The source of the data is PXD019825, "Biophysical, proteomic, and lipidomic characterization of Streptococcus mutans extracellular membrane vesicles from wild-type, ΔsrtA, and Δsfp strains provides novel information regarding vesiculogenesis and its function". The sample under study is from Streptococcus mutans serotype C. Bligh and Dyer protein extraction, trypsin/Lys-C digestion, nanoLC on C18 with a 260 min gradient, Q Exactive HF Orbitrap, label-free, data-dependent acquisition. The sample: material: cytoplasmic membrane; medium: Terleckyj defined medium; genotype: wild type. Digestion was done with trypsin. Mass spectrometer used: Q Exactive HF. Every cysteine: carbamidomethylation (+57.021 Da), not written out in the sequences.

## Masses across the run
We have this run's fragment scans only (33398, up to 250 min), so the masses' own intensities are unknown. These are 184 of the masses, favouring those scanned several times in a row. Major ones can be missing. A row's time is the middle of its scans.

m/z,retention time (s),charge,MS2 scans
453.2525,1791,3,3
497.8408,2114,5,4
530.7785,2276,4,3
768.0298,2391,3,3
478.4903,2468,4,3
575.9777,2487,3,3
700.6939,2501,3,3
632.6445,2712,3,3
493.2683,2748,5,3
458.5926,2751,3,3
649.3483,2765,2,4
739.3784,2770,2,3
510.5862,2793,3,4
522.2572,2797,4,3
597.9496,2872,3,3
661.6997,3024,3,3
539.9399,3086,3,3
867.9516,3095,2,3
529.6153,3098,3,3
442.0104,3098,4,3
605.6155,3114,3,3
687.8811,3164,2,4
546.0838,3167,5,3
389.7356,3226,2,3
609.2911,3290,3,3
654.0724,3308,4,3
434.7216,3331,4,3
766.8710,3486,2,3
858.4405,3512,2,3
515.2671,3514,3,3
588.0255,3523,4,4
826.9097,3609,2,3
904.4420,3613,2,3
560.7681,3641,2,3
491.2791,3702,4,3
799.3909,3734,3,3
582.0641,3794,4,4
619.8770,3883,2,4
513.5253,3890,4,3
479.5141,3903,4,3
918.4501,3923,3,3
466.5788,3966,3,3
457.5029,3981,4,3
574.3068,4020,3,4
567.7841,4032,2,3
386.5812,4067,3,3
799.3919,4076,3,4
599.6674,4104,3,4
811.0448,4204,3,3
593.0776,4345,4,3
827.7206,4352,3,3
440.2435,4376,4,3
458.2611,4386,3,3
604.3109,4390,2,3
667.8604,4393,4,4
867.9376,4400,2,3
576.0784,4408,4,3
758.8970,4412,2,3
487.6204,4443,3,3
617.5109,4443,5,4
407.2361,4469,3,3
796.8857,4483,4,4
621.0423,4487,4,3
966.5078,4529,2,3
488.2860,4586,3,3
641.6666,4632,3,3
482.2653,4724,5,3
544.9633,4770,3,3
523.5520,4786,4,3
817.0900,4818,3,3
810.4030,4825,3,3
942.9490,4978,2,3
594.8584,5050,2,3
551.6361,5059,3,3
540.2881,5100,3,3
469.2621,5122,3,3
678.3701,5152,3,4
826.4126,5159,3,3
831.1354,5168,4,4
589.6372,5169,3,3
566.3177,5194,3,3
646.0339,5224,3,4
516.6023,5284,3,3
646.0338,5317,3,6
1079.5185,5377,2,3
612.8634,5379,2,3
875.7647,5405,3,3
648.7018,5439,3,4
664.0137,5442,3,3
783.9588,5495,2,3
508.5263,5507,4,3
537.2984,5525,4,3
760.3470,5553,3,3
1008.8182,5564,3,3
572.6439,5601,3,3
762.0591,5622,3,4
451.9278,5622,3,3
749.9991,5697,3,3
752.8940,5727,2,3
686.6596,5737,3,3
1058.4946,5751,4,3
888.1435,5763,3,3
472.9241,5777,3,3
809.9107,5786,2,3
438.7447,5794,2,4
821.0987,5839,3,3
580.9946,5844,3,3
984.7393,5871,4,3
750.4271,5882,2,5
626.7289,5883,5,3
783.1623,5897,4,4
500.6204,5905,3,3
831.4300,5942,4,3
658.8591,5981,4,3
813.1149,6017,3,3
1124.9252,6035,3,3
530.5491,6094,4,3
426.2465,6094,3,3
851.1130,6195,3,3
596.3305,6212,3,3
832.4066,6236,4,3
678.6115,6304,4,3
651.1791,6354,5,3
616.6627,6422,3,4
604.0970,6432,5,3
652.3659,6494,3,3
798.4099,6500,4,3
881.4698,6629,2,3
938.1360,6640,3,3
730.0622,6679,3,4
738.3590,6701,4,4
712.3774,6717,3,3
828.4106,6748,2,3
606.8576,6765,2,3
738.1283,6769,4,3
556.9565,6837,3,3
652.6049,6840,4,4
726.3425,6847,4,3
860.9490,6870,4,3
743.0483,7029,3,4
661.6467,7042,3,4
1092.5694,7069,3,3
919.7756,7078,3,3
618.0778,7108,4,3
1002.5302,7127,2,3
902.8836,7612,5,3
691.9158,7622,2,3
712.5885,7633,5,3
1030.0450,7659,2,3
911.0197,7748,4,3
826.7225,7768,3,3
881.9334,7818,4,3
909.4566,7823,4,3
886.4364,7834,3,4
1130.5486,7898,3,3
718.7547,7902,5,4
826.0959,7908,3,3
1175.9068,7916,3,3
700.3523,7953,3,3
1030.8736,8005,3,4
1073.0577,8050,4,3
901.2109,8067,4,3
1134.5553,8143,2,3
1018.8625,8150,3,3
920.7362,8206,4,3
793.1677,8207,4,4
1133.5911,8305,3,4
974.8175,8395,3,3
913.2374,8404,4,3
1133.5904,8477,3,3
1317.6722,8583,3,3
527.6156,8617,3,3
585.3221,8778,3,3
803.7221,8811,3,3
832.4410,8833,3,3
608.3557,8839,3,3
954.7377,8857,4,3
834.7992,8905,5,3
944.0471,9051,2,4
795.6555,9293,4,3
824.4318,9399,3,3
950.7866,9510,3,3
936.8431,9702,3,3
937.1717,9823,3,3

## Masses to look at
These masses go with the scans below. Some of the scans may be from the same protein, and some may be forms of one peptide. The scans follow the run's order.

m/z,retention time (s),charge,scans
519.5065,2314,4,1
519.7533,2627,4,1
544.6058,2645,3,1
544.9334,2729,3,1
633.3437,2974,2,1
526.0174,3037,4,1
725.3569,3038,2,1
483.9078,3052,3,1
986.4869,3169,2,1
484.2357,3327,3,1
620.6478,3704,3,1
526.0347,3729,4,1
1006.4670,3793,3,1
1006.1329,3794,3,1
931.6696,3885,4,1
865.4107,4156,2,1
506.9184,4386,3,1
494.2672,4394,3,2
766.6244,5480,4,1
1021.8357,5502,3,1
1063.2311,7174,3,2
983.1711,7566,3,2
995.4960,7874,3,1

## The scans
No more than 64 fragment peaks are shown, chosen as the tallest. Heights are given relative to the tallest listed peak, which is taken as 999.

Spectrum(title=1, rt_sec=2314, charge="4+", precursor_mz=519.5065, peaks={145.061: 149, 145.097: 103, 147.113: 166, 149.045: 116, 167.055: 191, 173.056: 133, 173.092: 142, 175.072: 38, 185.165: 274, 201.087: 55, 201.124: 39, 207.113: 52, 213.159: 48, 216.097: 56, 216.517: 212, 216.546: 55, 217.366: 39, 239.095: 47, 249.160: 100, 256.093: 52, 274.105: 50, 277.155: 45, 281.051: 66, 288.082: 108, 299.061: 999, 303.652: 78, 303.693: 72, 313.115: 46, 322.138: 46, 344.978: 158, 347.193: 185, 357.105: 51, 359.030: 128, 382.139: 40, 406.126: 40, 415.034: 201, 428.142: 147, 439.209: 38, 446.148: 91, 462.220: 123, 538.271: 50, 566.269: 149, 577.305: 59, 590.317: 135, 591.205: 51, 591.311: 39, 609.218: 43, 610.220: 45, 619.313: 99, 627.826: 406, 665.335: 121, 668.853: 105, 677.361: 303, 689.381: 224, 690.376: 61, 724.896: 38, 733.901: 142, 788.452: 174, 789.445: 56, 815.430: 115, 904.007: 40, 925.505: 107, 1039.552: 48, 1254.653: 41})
Annotation: {"a2": 145.061, "y1": 147.113, "b2": 173.056, "internal AE-CO": 173.092, "internal LV-CO": 185.165, "internal AE": 201.087, "internal VT": 201.124, "internal LV": 213.159, "internal TN": 216.097, "internal YL-CO": 249.160, "internal DSA-H2O": 256.093, "internal DSA": 274.105, "internal YL": 277.155, "b3": 288.082, "internal SAY": 322.138, "y3": 347.193, "b4-H2O": 357.105, "b5-H2O": 428.142, "b5": 446.148, "y4": 462.220, "y10++": 577.305, "y5": 590.317, "b6-H2O": 591.205, "b6": 609.218, "y11-NH3++": 619.313, "y11++": 627.826, "y12-NH3++": 668.853, "y12++": 677.361, "y6": 689.381, "y13-H2O++": 724.896, "y13++": 733.901, "y7": 788.452, "y14++": 815.430, "y8": 925.505, "y9": 1039.552, "y11": 1254.653}
Suggested sequence: DGDSAYLVTNNHVVKDAEK (secure)

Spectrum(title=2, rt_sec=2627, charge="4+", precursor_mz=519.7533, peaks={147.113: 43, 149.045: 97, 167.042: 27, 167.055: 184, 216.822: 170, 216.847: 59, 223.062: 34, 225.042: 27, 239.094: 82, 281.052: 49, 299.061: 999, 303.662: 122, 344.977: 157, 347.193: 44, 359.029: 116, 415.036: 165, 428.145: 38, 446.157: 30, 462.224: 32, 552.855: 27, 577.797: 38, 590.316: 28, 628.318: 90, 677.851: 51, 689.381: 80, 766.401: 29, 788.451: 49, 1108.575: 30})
Compared with scan 1, the neutral mass is about 0.99 Da heavier. The peaks in common include that scan's b5, y1, y3, y4, y5, y6 and y7. Shifted by that mass, divided by the ion's charge: that scan's y10++ to 577.797, y11++ to 628.318, y12++ to 677.851.
Annotation: {"y1": 147.113, "y3": 347.193, "b5-H2O": 428.145, "b5": 446.157, "y4": 462.224, "y10++": 577.797, "y5": 590.316, "y11++": 628.318, "y12++": 677.851, "y6": 689.381, "y7": 788.451}
Suggested sequence: DGDSAYLVTN(deam)NHVVKDAEK (uncertain); alternatively DGDSAYLVTNN(deam)HVVKDAEK (uncertain)
Positional isomers that this scan does not fully resolve.

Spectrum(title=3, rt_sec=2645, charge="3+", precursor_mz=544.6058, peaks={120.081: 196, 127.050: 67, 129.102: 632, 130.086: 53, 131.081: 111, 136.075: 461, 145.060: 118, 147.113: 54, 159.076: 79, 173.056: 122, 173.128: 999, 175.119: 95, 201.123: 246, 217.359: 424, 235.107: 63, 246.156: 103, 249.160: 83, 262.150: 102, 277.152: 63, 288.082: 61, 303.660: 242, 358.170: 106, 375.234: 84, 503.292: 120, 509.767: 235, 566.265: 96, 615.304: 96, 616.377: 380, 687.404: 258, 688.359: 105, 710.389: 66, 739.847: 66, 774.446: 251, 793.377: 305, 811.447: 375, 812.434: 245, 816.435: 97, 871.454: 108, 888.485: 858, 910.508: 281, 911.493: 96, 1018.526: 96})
Relative to scan 1, this peptide measures about 443.20 Da lighter. Recurring here: scan 1's b2, b3 and y1. Shifted by that mass: scan 1's y11 to 811.447 (y7 here).
Annotation: {"y1-H2O": 129.102, "y1-NH3": 130.086, "imm(Y)": 136.075, "a2": 145.060, "y1": 147.113, "b2": 173.056, "y3++": 173.128, "b3": 288.082, "y9-H2O++": 503.292, "y6": 710.389, "y7": 811.447, "y8": 910.508}
Suggested sequence: DGDSAYLVTNNHVVK (secure)

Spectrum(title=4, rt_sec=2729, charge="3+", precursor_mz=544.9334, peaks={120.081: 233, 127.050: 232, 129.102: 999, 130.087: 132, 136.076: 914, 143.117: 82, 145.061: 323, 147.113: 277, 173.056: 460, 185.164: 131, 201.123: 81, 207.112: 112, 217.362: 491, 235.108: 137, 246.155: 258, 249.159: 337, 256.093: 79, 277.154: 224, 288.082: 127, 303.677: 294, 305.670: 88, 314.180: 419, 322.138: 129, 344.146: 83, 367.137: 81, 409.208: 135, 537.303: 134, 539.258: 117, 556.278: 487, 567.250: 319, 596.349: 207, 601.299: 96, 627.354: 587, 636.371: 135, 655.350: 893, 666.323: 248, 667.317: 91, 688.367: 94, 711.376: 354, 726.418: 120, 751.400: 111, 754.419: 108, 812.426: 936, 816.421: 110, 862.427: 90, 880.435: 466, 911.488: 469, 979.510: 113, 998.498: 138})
Against scan 3, this peptide measures about 0.98 Da heavier. Recurring here: that scan's b2, b3 and y1. Shifted by that mass: that scan's y6 to 711.376, y7 to 812.426, y8 to 911.488.
Annotation: {"y1-H2O": 129.102, "y1-NH3": 130.087, "imm(Y)": 136.076, "a2": 145.061, "y1": 147.113, "b2": 173.056, "b3": 288.082, "internal SAY": 322.138, "internal N(deam)NH": 367.137, "p-NH3+++": 539.258, "y5": 596.349, "y6": 711.376, "y7": 812.426, "y8": 911.488}
Suggested sequence: DGDSAYLVTN(deam)NHVVK (probable)

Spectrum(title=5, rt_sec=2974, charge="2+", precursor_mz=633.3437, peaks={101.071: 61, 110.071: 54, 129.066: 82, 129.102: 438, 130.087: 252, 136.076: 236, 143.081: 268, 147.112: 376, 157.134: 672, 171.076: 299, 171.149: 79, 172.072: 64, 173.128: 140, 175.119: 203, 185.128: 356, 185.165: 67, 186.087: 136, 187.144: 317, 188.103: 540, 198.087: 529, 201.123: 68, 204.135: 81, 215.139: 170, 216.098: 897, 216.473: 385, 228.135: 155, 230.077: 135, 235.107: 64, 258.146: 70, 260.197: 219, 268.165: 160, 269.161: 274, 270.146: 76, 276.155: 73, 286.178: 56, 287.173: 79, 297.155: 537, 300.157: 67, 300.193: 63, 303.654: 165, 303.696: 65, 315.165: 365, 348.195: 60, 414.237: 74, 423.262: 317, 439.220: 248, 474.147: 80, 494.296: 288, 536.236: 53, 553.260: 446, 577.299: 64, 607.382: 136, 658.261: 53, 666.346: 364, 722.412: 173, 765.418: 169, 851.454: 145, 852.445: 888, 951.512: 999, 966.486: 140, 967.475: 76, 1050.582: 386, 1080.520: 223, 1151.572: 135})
Annotation: {"y1-H2O": 129.102, "y1-NH3": 130.087, "imm(Y)": 136.076, "y1": 147.112, "internal TV-CO": 173.128, "a2": 188.103, "b2-H2O": 198.087, "internal TV": 201.123, "b2": 216.098, "internal IN": 228.135, "y2-H2O": 258.146, "internal VVS-H2O": 268.165, "y2": 276.155, "internal VVS": 286.178, "a3": 287.173, "b3-H2O": 297.155, "internal TVV": 300.193, "b3": 315.165, "b4": 414.237, "y3": 439.220, "y4-NH3": 536.236, "y4": 553.260, "y5": 666.346, "y6": 765.418, "y7": 852.445, "y8": 951.512, "y9": 1050.582}
Suggested sequence: NTVVSVINYQ(deam)K (secure)

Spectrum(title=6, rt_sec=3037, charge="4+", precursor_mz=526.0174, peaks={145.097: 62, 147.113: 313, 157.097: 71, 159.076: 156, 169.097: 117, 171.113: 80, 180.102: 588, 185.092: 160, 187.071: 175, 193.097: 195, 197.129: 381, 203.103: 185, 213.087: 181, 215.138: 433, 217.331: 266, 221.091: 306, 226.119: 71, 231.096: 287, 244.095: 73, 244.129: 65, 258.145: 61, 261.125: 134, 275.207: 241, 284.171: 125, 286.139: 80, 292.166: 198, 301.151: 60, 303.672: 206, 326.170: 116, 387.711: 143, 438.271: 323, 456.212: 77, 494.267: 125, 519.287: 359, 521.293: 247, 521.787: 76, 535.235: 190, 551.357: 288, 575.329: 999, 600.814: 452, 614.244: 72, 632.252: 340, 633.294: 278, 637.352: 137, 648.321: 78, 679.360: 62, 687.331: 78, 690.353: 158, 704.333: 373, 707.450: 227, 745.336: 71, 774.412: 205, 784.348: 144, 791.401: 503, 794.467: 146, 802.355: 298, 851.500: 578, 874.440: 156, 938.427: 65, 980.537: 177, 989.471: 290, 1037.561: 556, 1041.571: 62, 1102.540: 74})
Annotation: {"y1": 147.113, "b2-H2O": 226.119, "internal GEG": 244.095, "b2": 244.129, "y2": 275.207, "internal DGL": 286.139, "internal GSGV": 301.151, "y3": 438.271, "y10++": 519.287, "y4": 551.357, "y11++": 600.814, "b6-H2O": 614.244, "b6": 632.252, "y6": 707.450, "b7": 745.336, "b8-H2O": 784.348, "y7": 794.467, "b8": 802.355, "y8": 851.500, "y9": 980.537, "y10": 1037.561}
Suggested sequence: N(deam)KSEDGLGVYGEGSGVIYKK (secure)

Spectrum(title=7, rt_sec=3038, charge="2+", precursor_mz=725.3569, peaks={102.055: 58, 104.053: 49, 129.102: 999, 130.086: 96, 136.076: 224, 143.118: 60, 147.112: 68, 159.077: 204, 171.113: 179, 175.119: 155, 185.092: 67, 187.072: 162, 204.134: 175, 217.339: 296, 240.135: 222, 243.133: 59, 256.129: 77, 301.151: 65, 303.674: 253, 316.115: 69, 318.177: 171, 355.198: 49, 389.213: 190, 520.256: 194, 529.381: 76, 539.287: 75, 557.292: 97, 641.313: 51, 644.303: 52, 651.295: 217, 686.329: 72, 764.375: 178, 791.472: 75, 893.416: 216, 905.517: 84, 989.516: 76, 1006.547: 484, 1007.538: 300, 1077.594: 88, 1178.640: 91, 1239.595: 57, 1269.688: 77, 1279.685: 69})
Annotation: {"imm(E)": 102.055, "imm(M)": 104.053, "y1-H2O": 129.102, "y1-NH3": 130.086, "y1": 147.112, "a2": 159.077, "b2": 187.072, "y2": 204.134, "y3-NH3": 301.151, "b3": 316.115, "y3": 318.177, "y4": 389.213, "y5": 520.256, "b5-H2O": 539.287, "b5": 557.292, "y6": 651.295, "b6": 686.329, "y7": 764.375, "y8": 893.416}
Suggested sequence: DAEKLEIMMANGK (secure)

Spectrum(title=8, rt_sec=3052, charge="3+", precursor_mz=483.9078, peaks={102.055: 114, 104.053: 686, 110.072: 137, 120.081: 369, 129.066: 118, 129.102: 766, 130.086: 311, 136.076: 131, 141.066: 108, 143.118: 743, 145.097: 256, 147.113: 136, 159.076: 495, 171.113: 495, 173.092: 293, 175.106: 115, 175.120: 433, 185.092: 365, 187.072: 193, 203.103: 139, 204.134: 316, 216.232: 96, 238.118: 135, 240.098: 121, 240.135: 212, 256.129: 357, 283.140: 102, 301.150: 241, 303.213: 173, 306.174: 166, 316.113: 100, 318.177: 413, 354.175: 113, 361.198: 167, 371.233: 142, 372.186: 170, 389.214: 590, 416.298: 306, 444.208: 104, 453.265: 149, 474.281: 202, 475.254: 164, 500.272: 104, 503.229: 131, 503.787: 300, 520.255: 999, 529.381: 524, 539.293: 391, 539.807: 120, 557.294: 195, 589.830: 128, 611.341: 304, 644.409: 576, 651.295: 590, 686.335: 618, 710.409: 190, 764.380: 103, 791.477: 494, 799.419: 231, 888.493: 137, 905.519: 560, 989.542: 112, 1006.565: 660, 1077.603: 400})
Same neutral mass as scan 7, at another charge and at about the same time. Recurring here: scan 7's b6, y1, y2, y3, y4, y5, y6 and y7.
Annotation: {"imm(E)": 102.055, "imm(M)": 104.053, "y1-H2O": 129.102, "y1-NH3": 130.086, "y1": 147.113, "a2": 159.076, "b2": 187.072, "y2": 204.134, "y3-NH3": 301.150, "b3": 316.113, "y3": 318.177, "y4-NH3": 372.186, "y4": 389.214, "b4": 444.208, "internal EKLE": 500.272, "y5-NH3": 503.229, "y5": 520.255, "b5": 557.294, "y6": 651.295, "b6": 686.335, "y7": 764.380, "b7": 799.419}
Suggested sequence: DAEKLEIMMANGK (secure)
Probably mixed in: VATTATNFDILKR, charge 3, m/z 483.94; its peaks: b2 171.113, y1 175.120, y2 303.213, y3 416.298, y4 529.381, y5 644.409, y6 791.477, y7 905.519, y8 1006.565, y9 1077.603

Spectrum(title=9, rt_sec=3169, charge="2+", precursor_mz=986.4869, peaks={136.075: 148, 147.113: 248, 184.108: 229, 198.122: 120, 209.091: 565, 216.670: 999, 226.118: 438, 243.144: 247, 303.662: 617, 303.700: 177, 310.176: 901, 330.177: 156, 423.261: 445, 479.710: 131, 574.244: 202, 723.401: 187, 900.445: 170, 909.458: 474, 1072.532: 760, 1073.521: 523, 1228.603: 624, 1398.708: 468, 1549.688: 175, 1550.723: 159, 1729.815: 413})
Annotation: {"imm(Y)": 136.075, "y1": 147.113, "b2-NH3": 226.118, "b2": 243.144, "y2": 310.176, "b3": 330.177, "y3": 423.261, "b5": 574.244, "y7": 723.401, "b9": 900.445, "y9": 909.458, "y10": 1072.532, "y12": 1228.603, "y14": 1398.708, "b16": 1549.688, "y17": 1729.815}
Suggested sequence: NKSEDGLGVYGEGSGVIYK (secure)

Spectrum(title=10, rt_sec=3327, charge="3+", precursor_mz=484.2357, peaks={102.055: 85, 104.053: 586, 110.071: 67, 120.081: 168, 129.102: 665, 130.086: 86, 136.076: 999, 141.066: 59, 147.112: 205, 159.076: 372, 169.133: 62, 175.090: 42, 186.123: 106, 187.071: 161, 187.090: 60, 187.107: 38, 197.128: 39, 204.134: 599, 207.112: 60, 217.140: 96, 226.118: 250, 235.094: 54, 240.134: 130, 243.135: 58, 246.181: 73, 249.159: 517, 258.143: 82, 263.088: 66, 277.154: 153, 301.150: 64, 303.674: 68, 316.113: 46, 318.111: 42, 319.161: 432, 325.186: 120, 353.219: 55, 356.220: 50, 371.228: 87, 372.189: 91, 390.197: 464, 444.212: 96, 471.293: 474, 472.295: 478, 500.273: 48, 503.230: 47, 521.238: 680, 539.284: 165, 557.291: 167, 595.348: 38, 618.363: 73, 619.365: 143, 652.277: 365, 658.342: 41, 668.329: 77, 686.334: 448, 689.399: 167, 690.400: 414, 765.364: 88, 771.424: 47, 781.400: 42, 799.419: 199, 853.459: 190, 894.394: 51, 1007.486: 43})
Against scan 8, the neutral mass is about 0.98 Da heavier. Shared peaks include that scan's b2, b3, b4, b5, b6, b7, y1 and y2. Shifted by that mass: scan 8's y3 to 319.161, y4 to 390.197, y5 to 521.238, y6 to 652.277, y7 to 765.364.
Annotation: {"imm(E)": 102.055, "imm(M)": 104.053, "y1-H2O": 129.102, "y1-NH3": 130.086, "y1": 147.112, "a2": 159.076, "y2-H2O": 186.123, "b2": 187.071, "y4-NH3++": 187.090, "y2-NH3": 187.107, "y2": 204.134, "internal MM-CO": 235.094, "internal EK-H2O": 240.134, "internal LE": 243.135, "internal EK": 258.143, "internal MM": 263.088, "y3-H2O": 301.150, "b3": 316.113, "internal MAN(deam)": 318.111, "y3": 319.161, "internal EKL-H2O": 353.219, "internal LEI": 356.220, "internal EKL": 371.228, "y4-H2O": 372.189, "y4": 390.197, "b4": 444.212, "internal EKLE": 500.273, "y5": 521.238, "b5-H2O": 539.284, "b5": 557.291, "y6": 652.277, "a6": 658.342, "y12++": 668.329, "b6": 686.334, "y7": 765.364, "a7": 771.424, "b7-H2O": 781.400, "b7": 799.419, "y9": 1007.486}
Suggested sequence: DAEKLEIMMAN(deam)GK (secure)

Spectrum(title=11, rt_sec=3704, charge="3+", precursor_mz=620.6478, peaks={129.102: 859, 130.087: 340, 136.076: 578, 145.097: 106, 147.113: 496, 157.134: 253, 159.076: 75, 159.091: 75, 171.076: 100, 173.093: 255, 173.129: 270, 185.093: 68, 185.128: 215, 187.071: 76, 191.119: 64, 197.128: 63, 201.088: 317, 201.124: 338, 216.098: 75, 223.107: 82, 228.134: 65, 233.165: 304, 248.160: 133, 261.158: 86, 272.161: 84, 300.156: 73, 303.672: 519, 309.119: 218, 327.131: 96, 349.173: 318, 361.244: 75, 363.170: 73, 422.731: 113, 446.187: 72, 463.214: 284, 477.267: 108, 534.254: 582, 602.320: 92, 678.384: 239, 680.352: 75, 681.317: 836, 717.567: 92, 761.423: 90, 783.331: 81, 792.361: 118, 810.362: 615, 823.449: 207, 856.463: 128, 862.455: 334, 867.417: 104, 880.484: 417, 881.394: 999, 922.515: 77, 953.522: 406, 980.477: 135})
Annotation: {"y1-H2O": 129.102, "y1-NH3": 130.087, "imm(Y)": 136.076, "y1": 147.113, "internal AE-CO": 173.093, "a2": 173.129, "internal AE": 201.088, "b2": 201.124, "y4-H2O++": 223.107, "internal TVA": 272.161, "internal VAE": 300.156, "y3": 349.173, "y4-NH3": 446.187, "y4": 463.214, "y5": 534.254, "b6": 678.384, "y6": 681.317, "b7-H2O": 761.423, "y7-H2O": 792.361, "y7": 810.362, "b8-H2O": 862.455, "b8": 880.484, "y8": 881.394, "y9": 980.477}
Suggested sequence: ISSKYVTTVAEFANSDK (probable)

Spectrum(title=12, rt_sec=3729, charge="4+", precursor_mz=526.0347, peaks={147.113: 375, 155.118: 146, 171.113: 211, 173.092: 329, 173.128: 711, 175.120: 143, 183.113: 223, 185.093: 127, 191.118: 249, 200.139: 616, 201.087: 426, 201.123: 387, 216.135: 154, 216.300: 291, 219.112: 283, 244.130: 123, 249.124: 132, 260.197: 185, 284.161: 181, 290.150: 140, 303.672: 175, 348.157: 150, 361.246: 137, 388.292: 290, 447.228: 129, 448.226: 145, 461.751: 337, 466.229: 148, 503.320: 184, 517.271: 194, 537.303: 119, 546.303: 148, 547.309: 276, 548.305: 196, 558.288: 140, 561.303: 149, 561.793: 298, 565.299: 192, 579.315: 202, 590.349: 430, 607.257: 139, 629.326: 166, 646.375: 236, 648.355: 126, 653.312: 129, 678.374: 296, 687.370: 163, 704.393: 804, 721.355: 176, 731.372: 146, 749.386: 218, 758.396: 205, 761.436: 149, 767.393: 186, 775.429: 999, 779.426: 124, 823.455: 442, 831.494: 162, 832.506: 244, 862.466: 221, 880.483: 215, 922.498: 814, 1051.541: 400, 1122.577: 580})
Compared with scan 11, this peptide measures about 241.19 Da heavier. The peaks in common include that scan's b2, b6, b8 and y1. Moved by the same mass: scan 11's y3 to 590.349 (y5 here), y4 to 704.393 (y6 here), y5 to 775.429 (y7 here), y6 to 922.498 (y8 here), y7 to 1051.541 (y9 here).
Annotation: {"y1": 147.113, "internal VA": 171.113, "internal AE-CO": 173.092, "a2": 173.128, "b2-H2O": 183.113, "internal FA-CO": 191.118, "internal AE": 201.087, "b2": 201.123, "internal SK": 216.135, "internal FA": 219.112, "internal DK": 244.130, "y2": 260.197, "internal AEF": 348.157, "y3": 388.292, "y8++": 461.751, "internal SSKY": 466.229, "y4": 503.320, "y9-H2O++": 517.271, "b5-H2O": 561.303, "y10++": 561.793, "b5": 579.315, "y5": 590.349, "b6": 678.374, "y6-NH3": 687.370, "y6": 704.393, "y7-NH3": 758.396, "y7": 775.429, "b7": 779.426, "b8-H2O": 862.466, "b8": 880.483, "y8": 922.498, "y9": 1051.541, "y10": 1122.577}
Suggested sequence: ISSKYVTTVAEFANSDKIK (secure)

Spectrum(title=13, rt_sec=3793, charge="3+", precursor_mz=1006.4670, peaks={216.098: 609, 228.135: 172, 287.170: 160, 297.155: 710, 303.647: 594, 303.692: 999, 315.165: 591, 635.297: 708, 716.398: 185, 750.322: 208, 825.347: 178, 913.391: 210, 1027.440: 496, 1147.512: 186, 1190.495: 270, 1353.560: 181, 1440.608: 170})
Annotation: {"b2": 216.098, "internal IN": 228.135, "a3": 287.170, "b3-H2O": 297.155, "b3": 315.165, "y6": 635.297, "y7": 750.322, "y8": 913.391, "y9": 1027.440, "y10": 1190.495, "y11": 1353.560, "y12": 1440.608}
Suggested sequence: NTVVSVINYQKTDNSYYNYDSGSQEK selected as M+1 (probable)

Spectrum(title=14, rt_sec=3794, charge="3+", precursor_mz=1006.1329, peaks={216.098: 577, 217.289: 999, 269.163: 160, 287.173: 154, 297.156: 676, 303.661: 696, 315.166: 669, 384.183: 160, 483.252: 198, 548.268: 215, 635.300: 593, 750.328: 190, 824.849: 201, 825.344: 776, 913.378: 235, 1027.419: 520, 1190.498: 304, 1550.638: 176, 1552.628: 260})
Annotation: {"b2": 216.098, "a3": 287.173, "b3-H2O": 297.156, "b3": 315.166, "b5-H2O": 483.252, "y5": 548.268, "y6": 635.300, "y7": 750.328, "y10": 1190.498}
Suggested sequence: NTVVSVINYQKTDNSYYNYDSGSQEK (probable)

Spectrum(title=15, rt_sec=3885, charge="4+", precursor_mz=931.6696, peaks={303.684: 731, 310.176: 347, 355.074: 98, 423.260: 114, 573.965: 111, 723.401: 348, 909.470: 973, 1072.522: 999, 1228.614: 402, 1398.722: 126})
Against scan 9, the neutral mass is about 1751.69 Da heavier. Recurring here: scan 9's y2, y3, y7, y9, y10, y12 and y14.
Annotation: {"y2": 310.176, "y3": 423.260, "y7": 723.401, "y9": 909.470, "y10": 1072.522, "y12": 1228.614, "y14": 1398.722}
Suggested sequence: TDNSYYNYDSGSQEKNKSEDGLGVYGEGSGVIYK (uncertain)

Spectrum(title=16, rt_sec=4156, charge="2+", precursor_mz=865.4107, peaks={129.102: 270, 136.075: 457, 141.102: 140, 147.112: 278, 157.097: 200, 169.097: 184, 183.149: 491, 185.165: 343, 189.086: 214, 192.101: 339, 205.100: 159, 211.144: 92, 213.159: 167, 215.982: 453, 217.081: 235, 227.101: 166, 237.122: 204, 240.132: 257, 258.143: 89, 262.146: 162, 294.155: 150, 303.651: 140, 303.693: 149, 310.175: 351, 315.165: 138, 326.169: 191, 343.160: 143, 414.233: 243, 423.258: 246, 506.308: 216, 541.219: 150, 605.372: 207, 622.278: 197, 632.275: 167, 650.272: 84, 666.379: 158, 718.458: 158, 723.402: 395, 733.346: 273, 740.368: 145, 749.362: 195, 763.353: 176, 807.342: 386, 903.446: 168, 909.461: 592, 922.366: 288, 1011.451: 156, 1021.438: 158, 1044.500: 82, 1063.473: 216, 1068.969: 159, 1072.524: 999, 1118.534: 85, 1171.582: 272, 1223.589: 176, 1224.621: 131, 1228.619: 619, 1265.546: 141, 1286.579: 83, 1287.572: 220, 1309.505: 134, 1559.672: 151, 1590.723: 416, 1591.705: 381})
Relative to scan 9, this peptide measures about 242.15 Da lighter. Shared peaks include scan 9's y1, y2, y3, y7, y9, y10 and y12.
Annotation: {"y1-H2O": 129.102, "imm(Y)": 136.075, "y1": 147.112, "a2": 189.086, "b2": 217.081, "y2": 310.175, "internal DGLG": 343.160, "y3": 423.258, "b6-H2O": 541.219, "y6": 666.379, "y7": 723.402, "y9": 909.461, "y10": 1072.524, "y11": 1171.582, "y12": 1228.619}
Suggested sequence: SEDGLGVYGEGSGVIYK (probable)
Probably mixed in: YTPAAVYTHPEVAMCGITEEQAR, charge 3, m/z 865.40; its peaks: y6 733.346, y8 903.446, y9 1063.473, y14 1590.723

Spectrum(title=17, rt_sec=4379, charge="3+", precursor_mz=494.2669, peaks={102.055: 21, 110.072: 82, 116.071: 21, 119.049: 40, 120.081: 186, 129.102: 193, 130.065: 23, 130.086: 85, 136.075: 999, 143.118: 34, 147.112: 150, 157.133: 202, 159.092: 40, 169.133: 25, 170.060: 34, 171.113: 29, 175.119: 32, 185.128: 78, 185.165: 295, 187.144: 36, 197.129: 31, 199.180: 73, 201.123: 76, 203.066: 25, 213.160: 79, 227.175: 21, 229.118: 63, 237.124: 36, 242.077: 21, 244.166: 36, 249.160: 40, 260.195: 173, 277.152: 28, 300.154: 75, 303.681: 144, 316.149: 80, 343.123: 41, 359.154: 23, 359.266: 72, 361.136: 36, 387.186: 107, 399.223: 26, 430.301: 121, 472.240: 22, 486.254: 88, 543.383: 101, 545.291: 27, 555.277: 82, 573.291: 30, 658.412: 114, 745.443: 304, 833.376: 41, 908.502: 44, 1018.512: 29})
Annotation: {"y1-H2O": 129.102, "y1-NH3": 130.086, "imm(Y)": 136.075, "internal AV-CO": 143.118, "y1": 147.112, "internal LA-CO": 157.133, "internal AV": 171.113, "internal LA": 185.128, "a2": 185.165, "internal DL-CO": 201.123, "internal SD": 203.066, "b2": 213.160, "internal DL": 229.118, "y2": 260.195, "internal DLA": 300.154, "internal SDL": 316.149, "internal VGSD": 359.154, "y3": 359.266, "internal GSDT": 361.136, "internal SDLA": 387.186, "internal DLAV": 399.223, "y4": 430.301, "b5": 472.240, "y5": 543.383, "a6": 545.291, "b6-H2O": 555.277, "b6": 573.291, "y6": 658.412, "y7": 745.443, "y8": 908.502}
Suggested sequence: LVGSDTYSDLAVIK (secure)

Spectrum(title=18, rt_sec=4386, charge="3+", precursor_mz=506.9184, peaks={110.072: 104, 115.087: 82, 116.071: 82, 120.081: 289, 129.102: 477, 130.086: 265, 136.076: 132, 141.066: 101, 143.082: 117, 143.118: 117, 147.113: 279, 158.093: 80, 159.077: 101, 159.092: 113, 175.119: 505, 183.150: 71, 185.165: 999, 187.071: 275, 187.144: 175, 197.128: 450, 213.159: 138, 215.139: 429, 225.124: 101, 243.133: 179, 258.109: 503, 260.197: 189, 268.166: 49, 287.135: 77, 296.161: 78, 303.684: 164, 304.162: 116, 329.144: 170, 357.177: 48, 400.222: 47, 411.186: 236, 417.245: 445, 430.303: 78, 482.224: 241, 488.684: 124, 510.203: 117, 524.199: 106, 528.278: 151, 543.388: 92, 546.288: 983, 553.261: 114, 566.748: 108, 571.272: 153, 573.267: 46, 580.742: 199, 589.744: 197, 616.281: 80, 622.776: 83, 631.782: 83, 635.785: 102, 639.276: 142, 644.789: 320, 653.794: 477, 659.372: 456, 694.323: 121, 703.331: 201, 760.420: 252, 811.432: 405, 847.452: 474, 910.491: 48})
Annotation: {"y1-H2O": 129.102, "y1-NH3": 130.086, "imm(Y)": 136.076, "y1": 147.113, "a2": 185.165, "b2": 213.159, "y2": 260.197, "y4": 430.303, "y5": 543.388, "y11-H2O++": 616.281, "y12-H2O++": 644.789, "y12++": 653.794, "y13-H2O++": 694.323, "y13++": 703.331}
Suggested sequence: LVGSDTYSDLAVIK plus a calcium ion in place of two protons (+37.947 Da), site not determined (uncertain)

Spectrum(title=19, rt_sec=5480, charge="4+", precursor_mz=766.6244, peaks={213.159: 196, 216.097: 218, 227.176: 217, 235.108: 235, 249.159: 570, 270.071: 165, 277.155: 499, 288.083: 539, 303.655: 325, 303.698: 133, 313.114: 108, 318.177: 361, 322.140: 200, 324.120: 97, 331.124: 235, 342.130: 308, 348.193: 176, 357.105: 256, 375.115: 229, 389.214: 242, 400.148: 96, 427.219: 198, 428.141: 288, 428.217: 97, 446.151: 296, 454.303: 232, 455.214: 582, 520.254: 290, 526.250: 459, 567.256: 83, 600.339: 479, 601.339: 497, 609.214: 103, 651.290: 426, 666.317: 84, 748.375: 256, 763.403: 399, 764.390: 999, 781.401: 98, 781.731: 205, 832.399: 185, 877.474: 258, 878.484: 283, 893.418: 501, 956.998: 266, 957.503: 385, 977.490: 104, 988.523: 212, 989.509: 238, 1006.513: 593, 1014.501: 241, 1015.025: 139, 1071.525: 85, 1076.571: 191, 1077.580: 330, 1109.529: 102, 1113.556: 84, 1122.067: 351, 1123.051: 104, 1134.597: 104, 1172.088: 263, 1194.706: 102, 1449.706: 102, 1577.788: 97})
Relative to scan 1, the neutral mass is about 988.47 Da heavier. Shared peaks include scan 1's b3, b5 and b6. Moved by the same mass, divided by the ion's charge: scan 1's y10++ to 1071.525 (y19++ here), y11++ to 1122.067 (y20++ here).
Annotation: {"internal LV": 213.159, "internal TN": 216.097, "internal AY": 235.108, "internal YL-CO": 249.159, "b3-H2O": 270.071, "internal YL": 277.155, "b3": 288.083, "internal TNN(deam)-H2O": 313.114, "y3": 318.177, "internal SAY": 322.140, "internal TNN(deam)": 331.124, "internal AYL": 348.193, "b4-H2O": 357.105, "b4": 375.115, "y4": 389.214, "b5-H2O": 428.141, "b5": 446.151, "y5": 520.254, "b6": 609.214, "y6": 651.290, "y20+++": 748.375, "y7": 764.390, "y21+++": 781.401, "y21+++ 13C": 781.731, "y8": 893.418, "y17++": 956.998, "y17++ 13C": 957.503, "y9": 1006.513, "y18++": 1014.501, "y19++": 1071.525, "y20-NH3++": 1113.556, "y20++": 1122.067, "y10": 1134.597, "y13": 1449.706, "y14": 1577.788}
Suggested sequence: DGDSAYLVTNN(deam)HVVKDAEKLEIMMANGK (uncertain); alternatively DGDSAYLVTN(deam)NHVVKDAEKLEIMMANGK (uncertain)
Positional isomers that this scan does not fully resolve.

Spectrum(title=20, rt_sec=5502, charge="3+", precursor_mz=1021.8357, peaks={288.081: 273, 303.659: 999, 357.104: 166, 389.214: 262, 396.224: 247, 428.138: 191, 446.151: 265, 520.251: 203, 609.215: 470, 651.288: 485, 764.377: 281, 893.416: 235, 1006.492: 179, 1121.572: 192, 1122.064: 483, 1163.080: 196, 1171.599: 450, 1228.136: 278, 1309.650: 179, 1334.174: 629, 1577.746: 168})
Annotation: {"b3": 288.081, "b4-H2O": 357.104, "y4": 389.214, "b5-H2O": 428.138, "b5": 446.151, "y5": 520.251, "b6": 609.215, "y6": 651.288, "y7": 764.377, "y8": 893.416, "y9": 1006.492, "y20++": 1122.064, "y21-NH3++": 1163.080, "y21++": 1171.599, "y22++": 1228.136, "y23++": 1309.650}
Suggested sequence: DGDSAYLVTNN(deam)HVVKDAEKLEIMMANGK (uncertain); alternatively DGDSAYLVTN(deam)NHVVKDAEKLEIMMANGK (uncertain)
Positional isomers that this scan does not fully resolve.

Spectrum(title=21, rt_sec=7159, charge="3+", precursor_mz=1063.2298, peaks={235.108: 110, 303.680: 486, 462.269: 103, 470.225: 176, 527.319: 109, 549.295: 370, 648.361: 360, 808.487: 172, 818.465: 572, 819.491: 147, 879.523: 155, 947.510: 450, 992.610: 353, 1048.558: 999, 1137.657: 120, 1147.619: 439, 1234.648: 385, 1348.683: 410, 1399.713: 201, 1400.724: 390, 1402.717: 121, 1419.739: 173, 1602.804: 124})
Annotation: {"internal YA": 235.108, "b6-H2O++": 303.680, "y4": 462.269, "internal PLGSD": 470.225, "b5": 527.319, "y5": 549.295, "y6": 648.361, "b8": 808.487, "y8": 818.465, "b9": 879.523, "y9": 947.510, "b10": 992.610, "y10": 1048.558, "y11": 1147.619, "y12": 1234.648, "y13": 1348.683, "y14-NH3": 1402.717, "y14": 1419.739}
Suggested sequence: IKVGEPAIAIGSPLGSDYANSVTEGIVSSLSR (probable)

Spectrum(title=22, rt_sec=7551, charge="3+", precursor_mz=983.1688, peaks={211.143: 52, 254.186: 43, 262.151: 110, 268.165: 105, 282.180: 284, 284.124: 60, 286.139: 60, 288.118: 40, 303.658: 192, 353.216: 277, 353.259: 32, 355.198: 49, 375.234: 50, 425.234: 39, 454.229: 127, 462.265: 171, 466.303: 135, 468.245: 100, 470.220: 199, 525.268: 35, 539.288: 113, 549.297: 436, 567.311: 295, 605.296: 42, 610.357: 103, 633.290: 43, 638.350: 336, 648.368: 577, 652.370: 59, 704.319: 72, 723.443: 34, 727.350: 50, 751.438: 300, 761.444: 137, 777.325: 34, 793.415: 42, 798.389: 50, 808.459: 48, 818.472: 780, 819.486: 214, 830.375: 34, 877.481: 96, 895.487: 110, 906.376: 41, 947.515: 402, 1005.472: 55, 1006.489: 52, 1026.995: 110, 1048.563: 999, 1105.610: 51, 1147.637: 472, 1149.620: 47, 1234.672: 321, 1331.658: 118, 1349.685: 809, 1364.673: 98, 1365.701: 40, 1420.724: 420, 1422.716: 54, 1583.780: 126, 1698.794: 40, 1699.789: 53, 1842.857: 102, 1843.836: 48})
Relative to scan 21, the neutral mass is about 240.18 Da lighter. The peaks in common include that scan's y4, y5, y6, y8, y9, y10, y11 and y12.
Annotation: {"internal PL": 211.143, "y2": 262.151, "internal PLG": 268.165, "internal PAI": 282.180, "internal GEP": 284.124, "b3": 286.139, "internal TEG": 288.118, "internal PAIA": 353.216, "internal IGSP": 355.198, "y3": 375.234, "b5": 454.229, "y4": 462.265, "internal PAIAI": 466.303, "internal PLGSD": 470.220, "y5": 549.297, "b6": 567.311, "a7": 610.357, "internal PLGSDY": 633.290, "b7": 638.350, "y6": 648.368, "b8": 751.438, "y7": 761.444, "b9": 808.459, "y8": 818.472, "b10-H2O": 877.481, "b10": 895.487, "y9": 947.515, "y20++": 1026.995, "y10": 1048.563, "b12": 1105.610, "y11": 1147.637, "y12": 1234.672, "y27++": 1331.658, "y13": 1349.685, "y14": 1420.724, "y15": 1583.780, "y16": 1698.794, "y16 13C": 1699.789, "y18": 1842.857}
Suggested sequence: VGEPAIAIGSPLGSDYAN(deam)SVTEGIVSSLSR (secure)

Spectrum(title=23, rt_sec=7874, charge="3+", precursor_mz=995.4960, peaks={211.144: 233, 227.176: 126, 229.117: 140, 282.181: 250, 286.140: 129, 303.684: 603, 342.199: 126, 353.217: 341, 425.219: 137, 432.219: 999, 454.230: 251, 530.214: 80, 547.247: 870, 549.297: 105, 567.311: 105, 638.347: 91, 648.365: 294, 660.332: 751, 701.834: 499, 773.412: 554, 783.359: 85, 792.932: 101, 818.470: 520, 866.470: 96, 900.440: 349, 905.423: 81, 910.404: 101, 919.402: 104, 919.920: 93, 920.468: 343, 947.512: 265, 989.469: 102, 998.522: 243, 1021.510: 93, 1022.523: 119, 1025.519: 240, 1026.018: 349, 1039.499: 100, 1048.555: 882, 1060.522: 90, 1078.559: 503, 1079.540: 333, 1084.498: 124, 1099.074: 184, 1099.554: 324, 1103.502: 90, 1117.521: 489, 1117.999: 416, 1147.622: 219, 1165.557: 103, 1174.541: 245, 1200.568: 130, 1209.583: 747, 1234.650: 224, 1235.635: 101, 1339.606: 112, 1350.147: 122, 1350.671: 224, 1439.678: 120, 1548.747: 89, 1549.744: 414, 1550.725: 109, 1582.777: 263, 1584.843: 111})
Annotation: {"internal PAI": 282.181, "b3": 286.140, "internal PAIA": 353.217, "b5": 454.230, "y5": 549.297, "b6": 567.311, "b7": 638.347, "y6": 648.365, "y8": 818.470, "y27+++": 900.440, "y9": 947.512, "p-H2O+++": 989.469, "y10": 1048.555, "y22++": 1117.521, "y11": 1147.622, "y23-NH3++": 1165.557, "y24-H2O++": 1200.568, "y24++": 1209.583, "y12": 1234.650, "y27++": 1350.147, "y15": 1582.777}
Suggested sequence: VGEPAIAIGSPLGSDYANSVTEGIVSSLSR and a potassium ion in place of a proton (+37.956 Da), position not fixed by the fragments (uncertain)

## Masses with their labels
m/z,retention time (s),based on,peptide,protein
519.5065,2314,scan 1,DGDSAYLVTNNHVVKDAEK,htrA
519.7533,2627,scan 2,DGDSAYLVTN(deam)NHVVKDAEK (site uncertain),htrA
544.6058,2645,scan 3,DGDSAYLVTNNHVVK,htrA
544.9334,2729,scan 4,DGDSAYLVTN(deam)NHVVK,htrA
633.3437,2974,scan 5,NTVVSVINYQ(deam)K,htrA
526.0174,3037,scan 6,N(deam)KSEDGLGVYGEGSGVIYKK,htrA
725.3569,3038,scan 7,DAEKLEIMMANGK,htrA
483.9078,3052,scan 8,DAEKLEIMMANGK,htrA
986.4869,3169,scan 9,NKSEDGLGVYGEGSGVIYK,htrA
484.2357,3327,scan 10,DAEKLEIMMAN(deam)GK,htrA
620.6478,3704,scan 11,ISSKYVTTVAEFANSDK,htrA
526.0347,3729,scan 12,ISSKYVTTVAEFANSDKIK,htrA
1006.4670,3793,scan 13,NTVVSVINYQKTDNSYYNYDSGSQEK selected as M+1,htrA
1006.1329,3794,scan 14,NTVVSVINYQKTDNSYYNYDSGSQEK,htrA
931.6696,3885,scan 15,TDNSYYNYDSGSQEKNKSEDGLGVYGEGSGVIYK (uncertain),"htrA, if the peptide is right"
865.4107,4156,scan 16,SEDGLGVYGEGSGVIYK,htrA
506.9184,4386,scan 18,"LVGSDTYSDLAVIK and a calcium ion in place of two protons (+37.947 Da), position not fixed by the fragments (only a guess)","htrA, if the peptide is right"
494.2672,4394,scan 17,LVGSDTYSDLAVIK,htrA
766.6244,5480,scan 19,DGDSAYLVTNN(deam)HVVKDAEKLEIMMANGK (site uncertain),htrA
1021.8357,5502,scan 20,DGDSAYLVTNN(deam)HVVKDAEKLEIMMANGK (only a guess),"htrA, if the peptide is right"
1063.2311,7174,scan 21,IKVGEPAIAIGSPLGSDYANSVTEGIVSSLSR,htrA
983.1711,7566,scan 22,VGEPAIAIGSPLGSDYAN(deam)SVTEGIVSSLSR,htrA
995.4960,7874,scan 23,VGEPAIAIGSPLGSDYANSVTEGIVSSLSR with a potassium ion in place of a proton (+37.956 Da) (unlocalised) (only a guess),"htrA, if the peptide is right"

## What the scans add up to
- Scans 1, 2, 3, 4, 5, 6, 7, 8, 9, 10, 11, 12, 13, 14, 16, 17, 19, 21 and 22: 14 peptides of Serine protease HtrA (htrA, Q8DRQ6). These scans cover residues 70-143 and 149-211 of its 402 residues. Scans 15, 18, 20 and 23 may belong here too.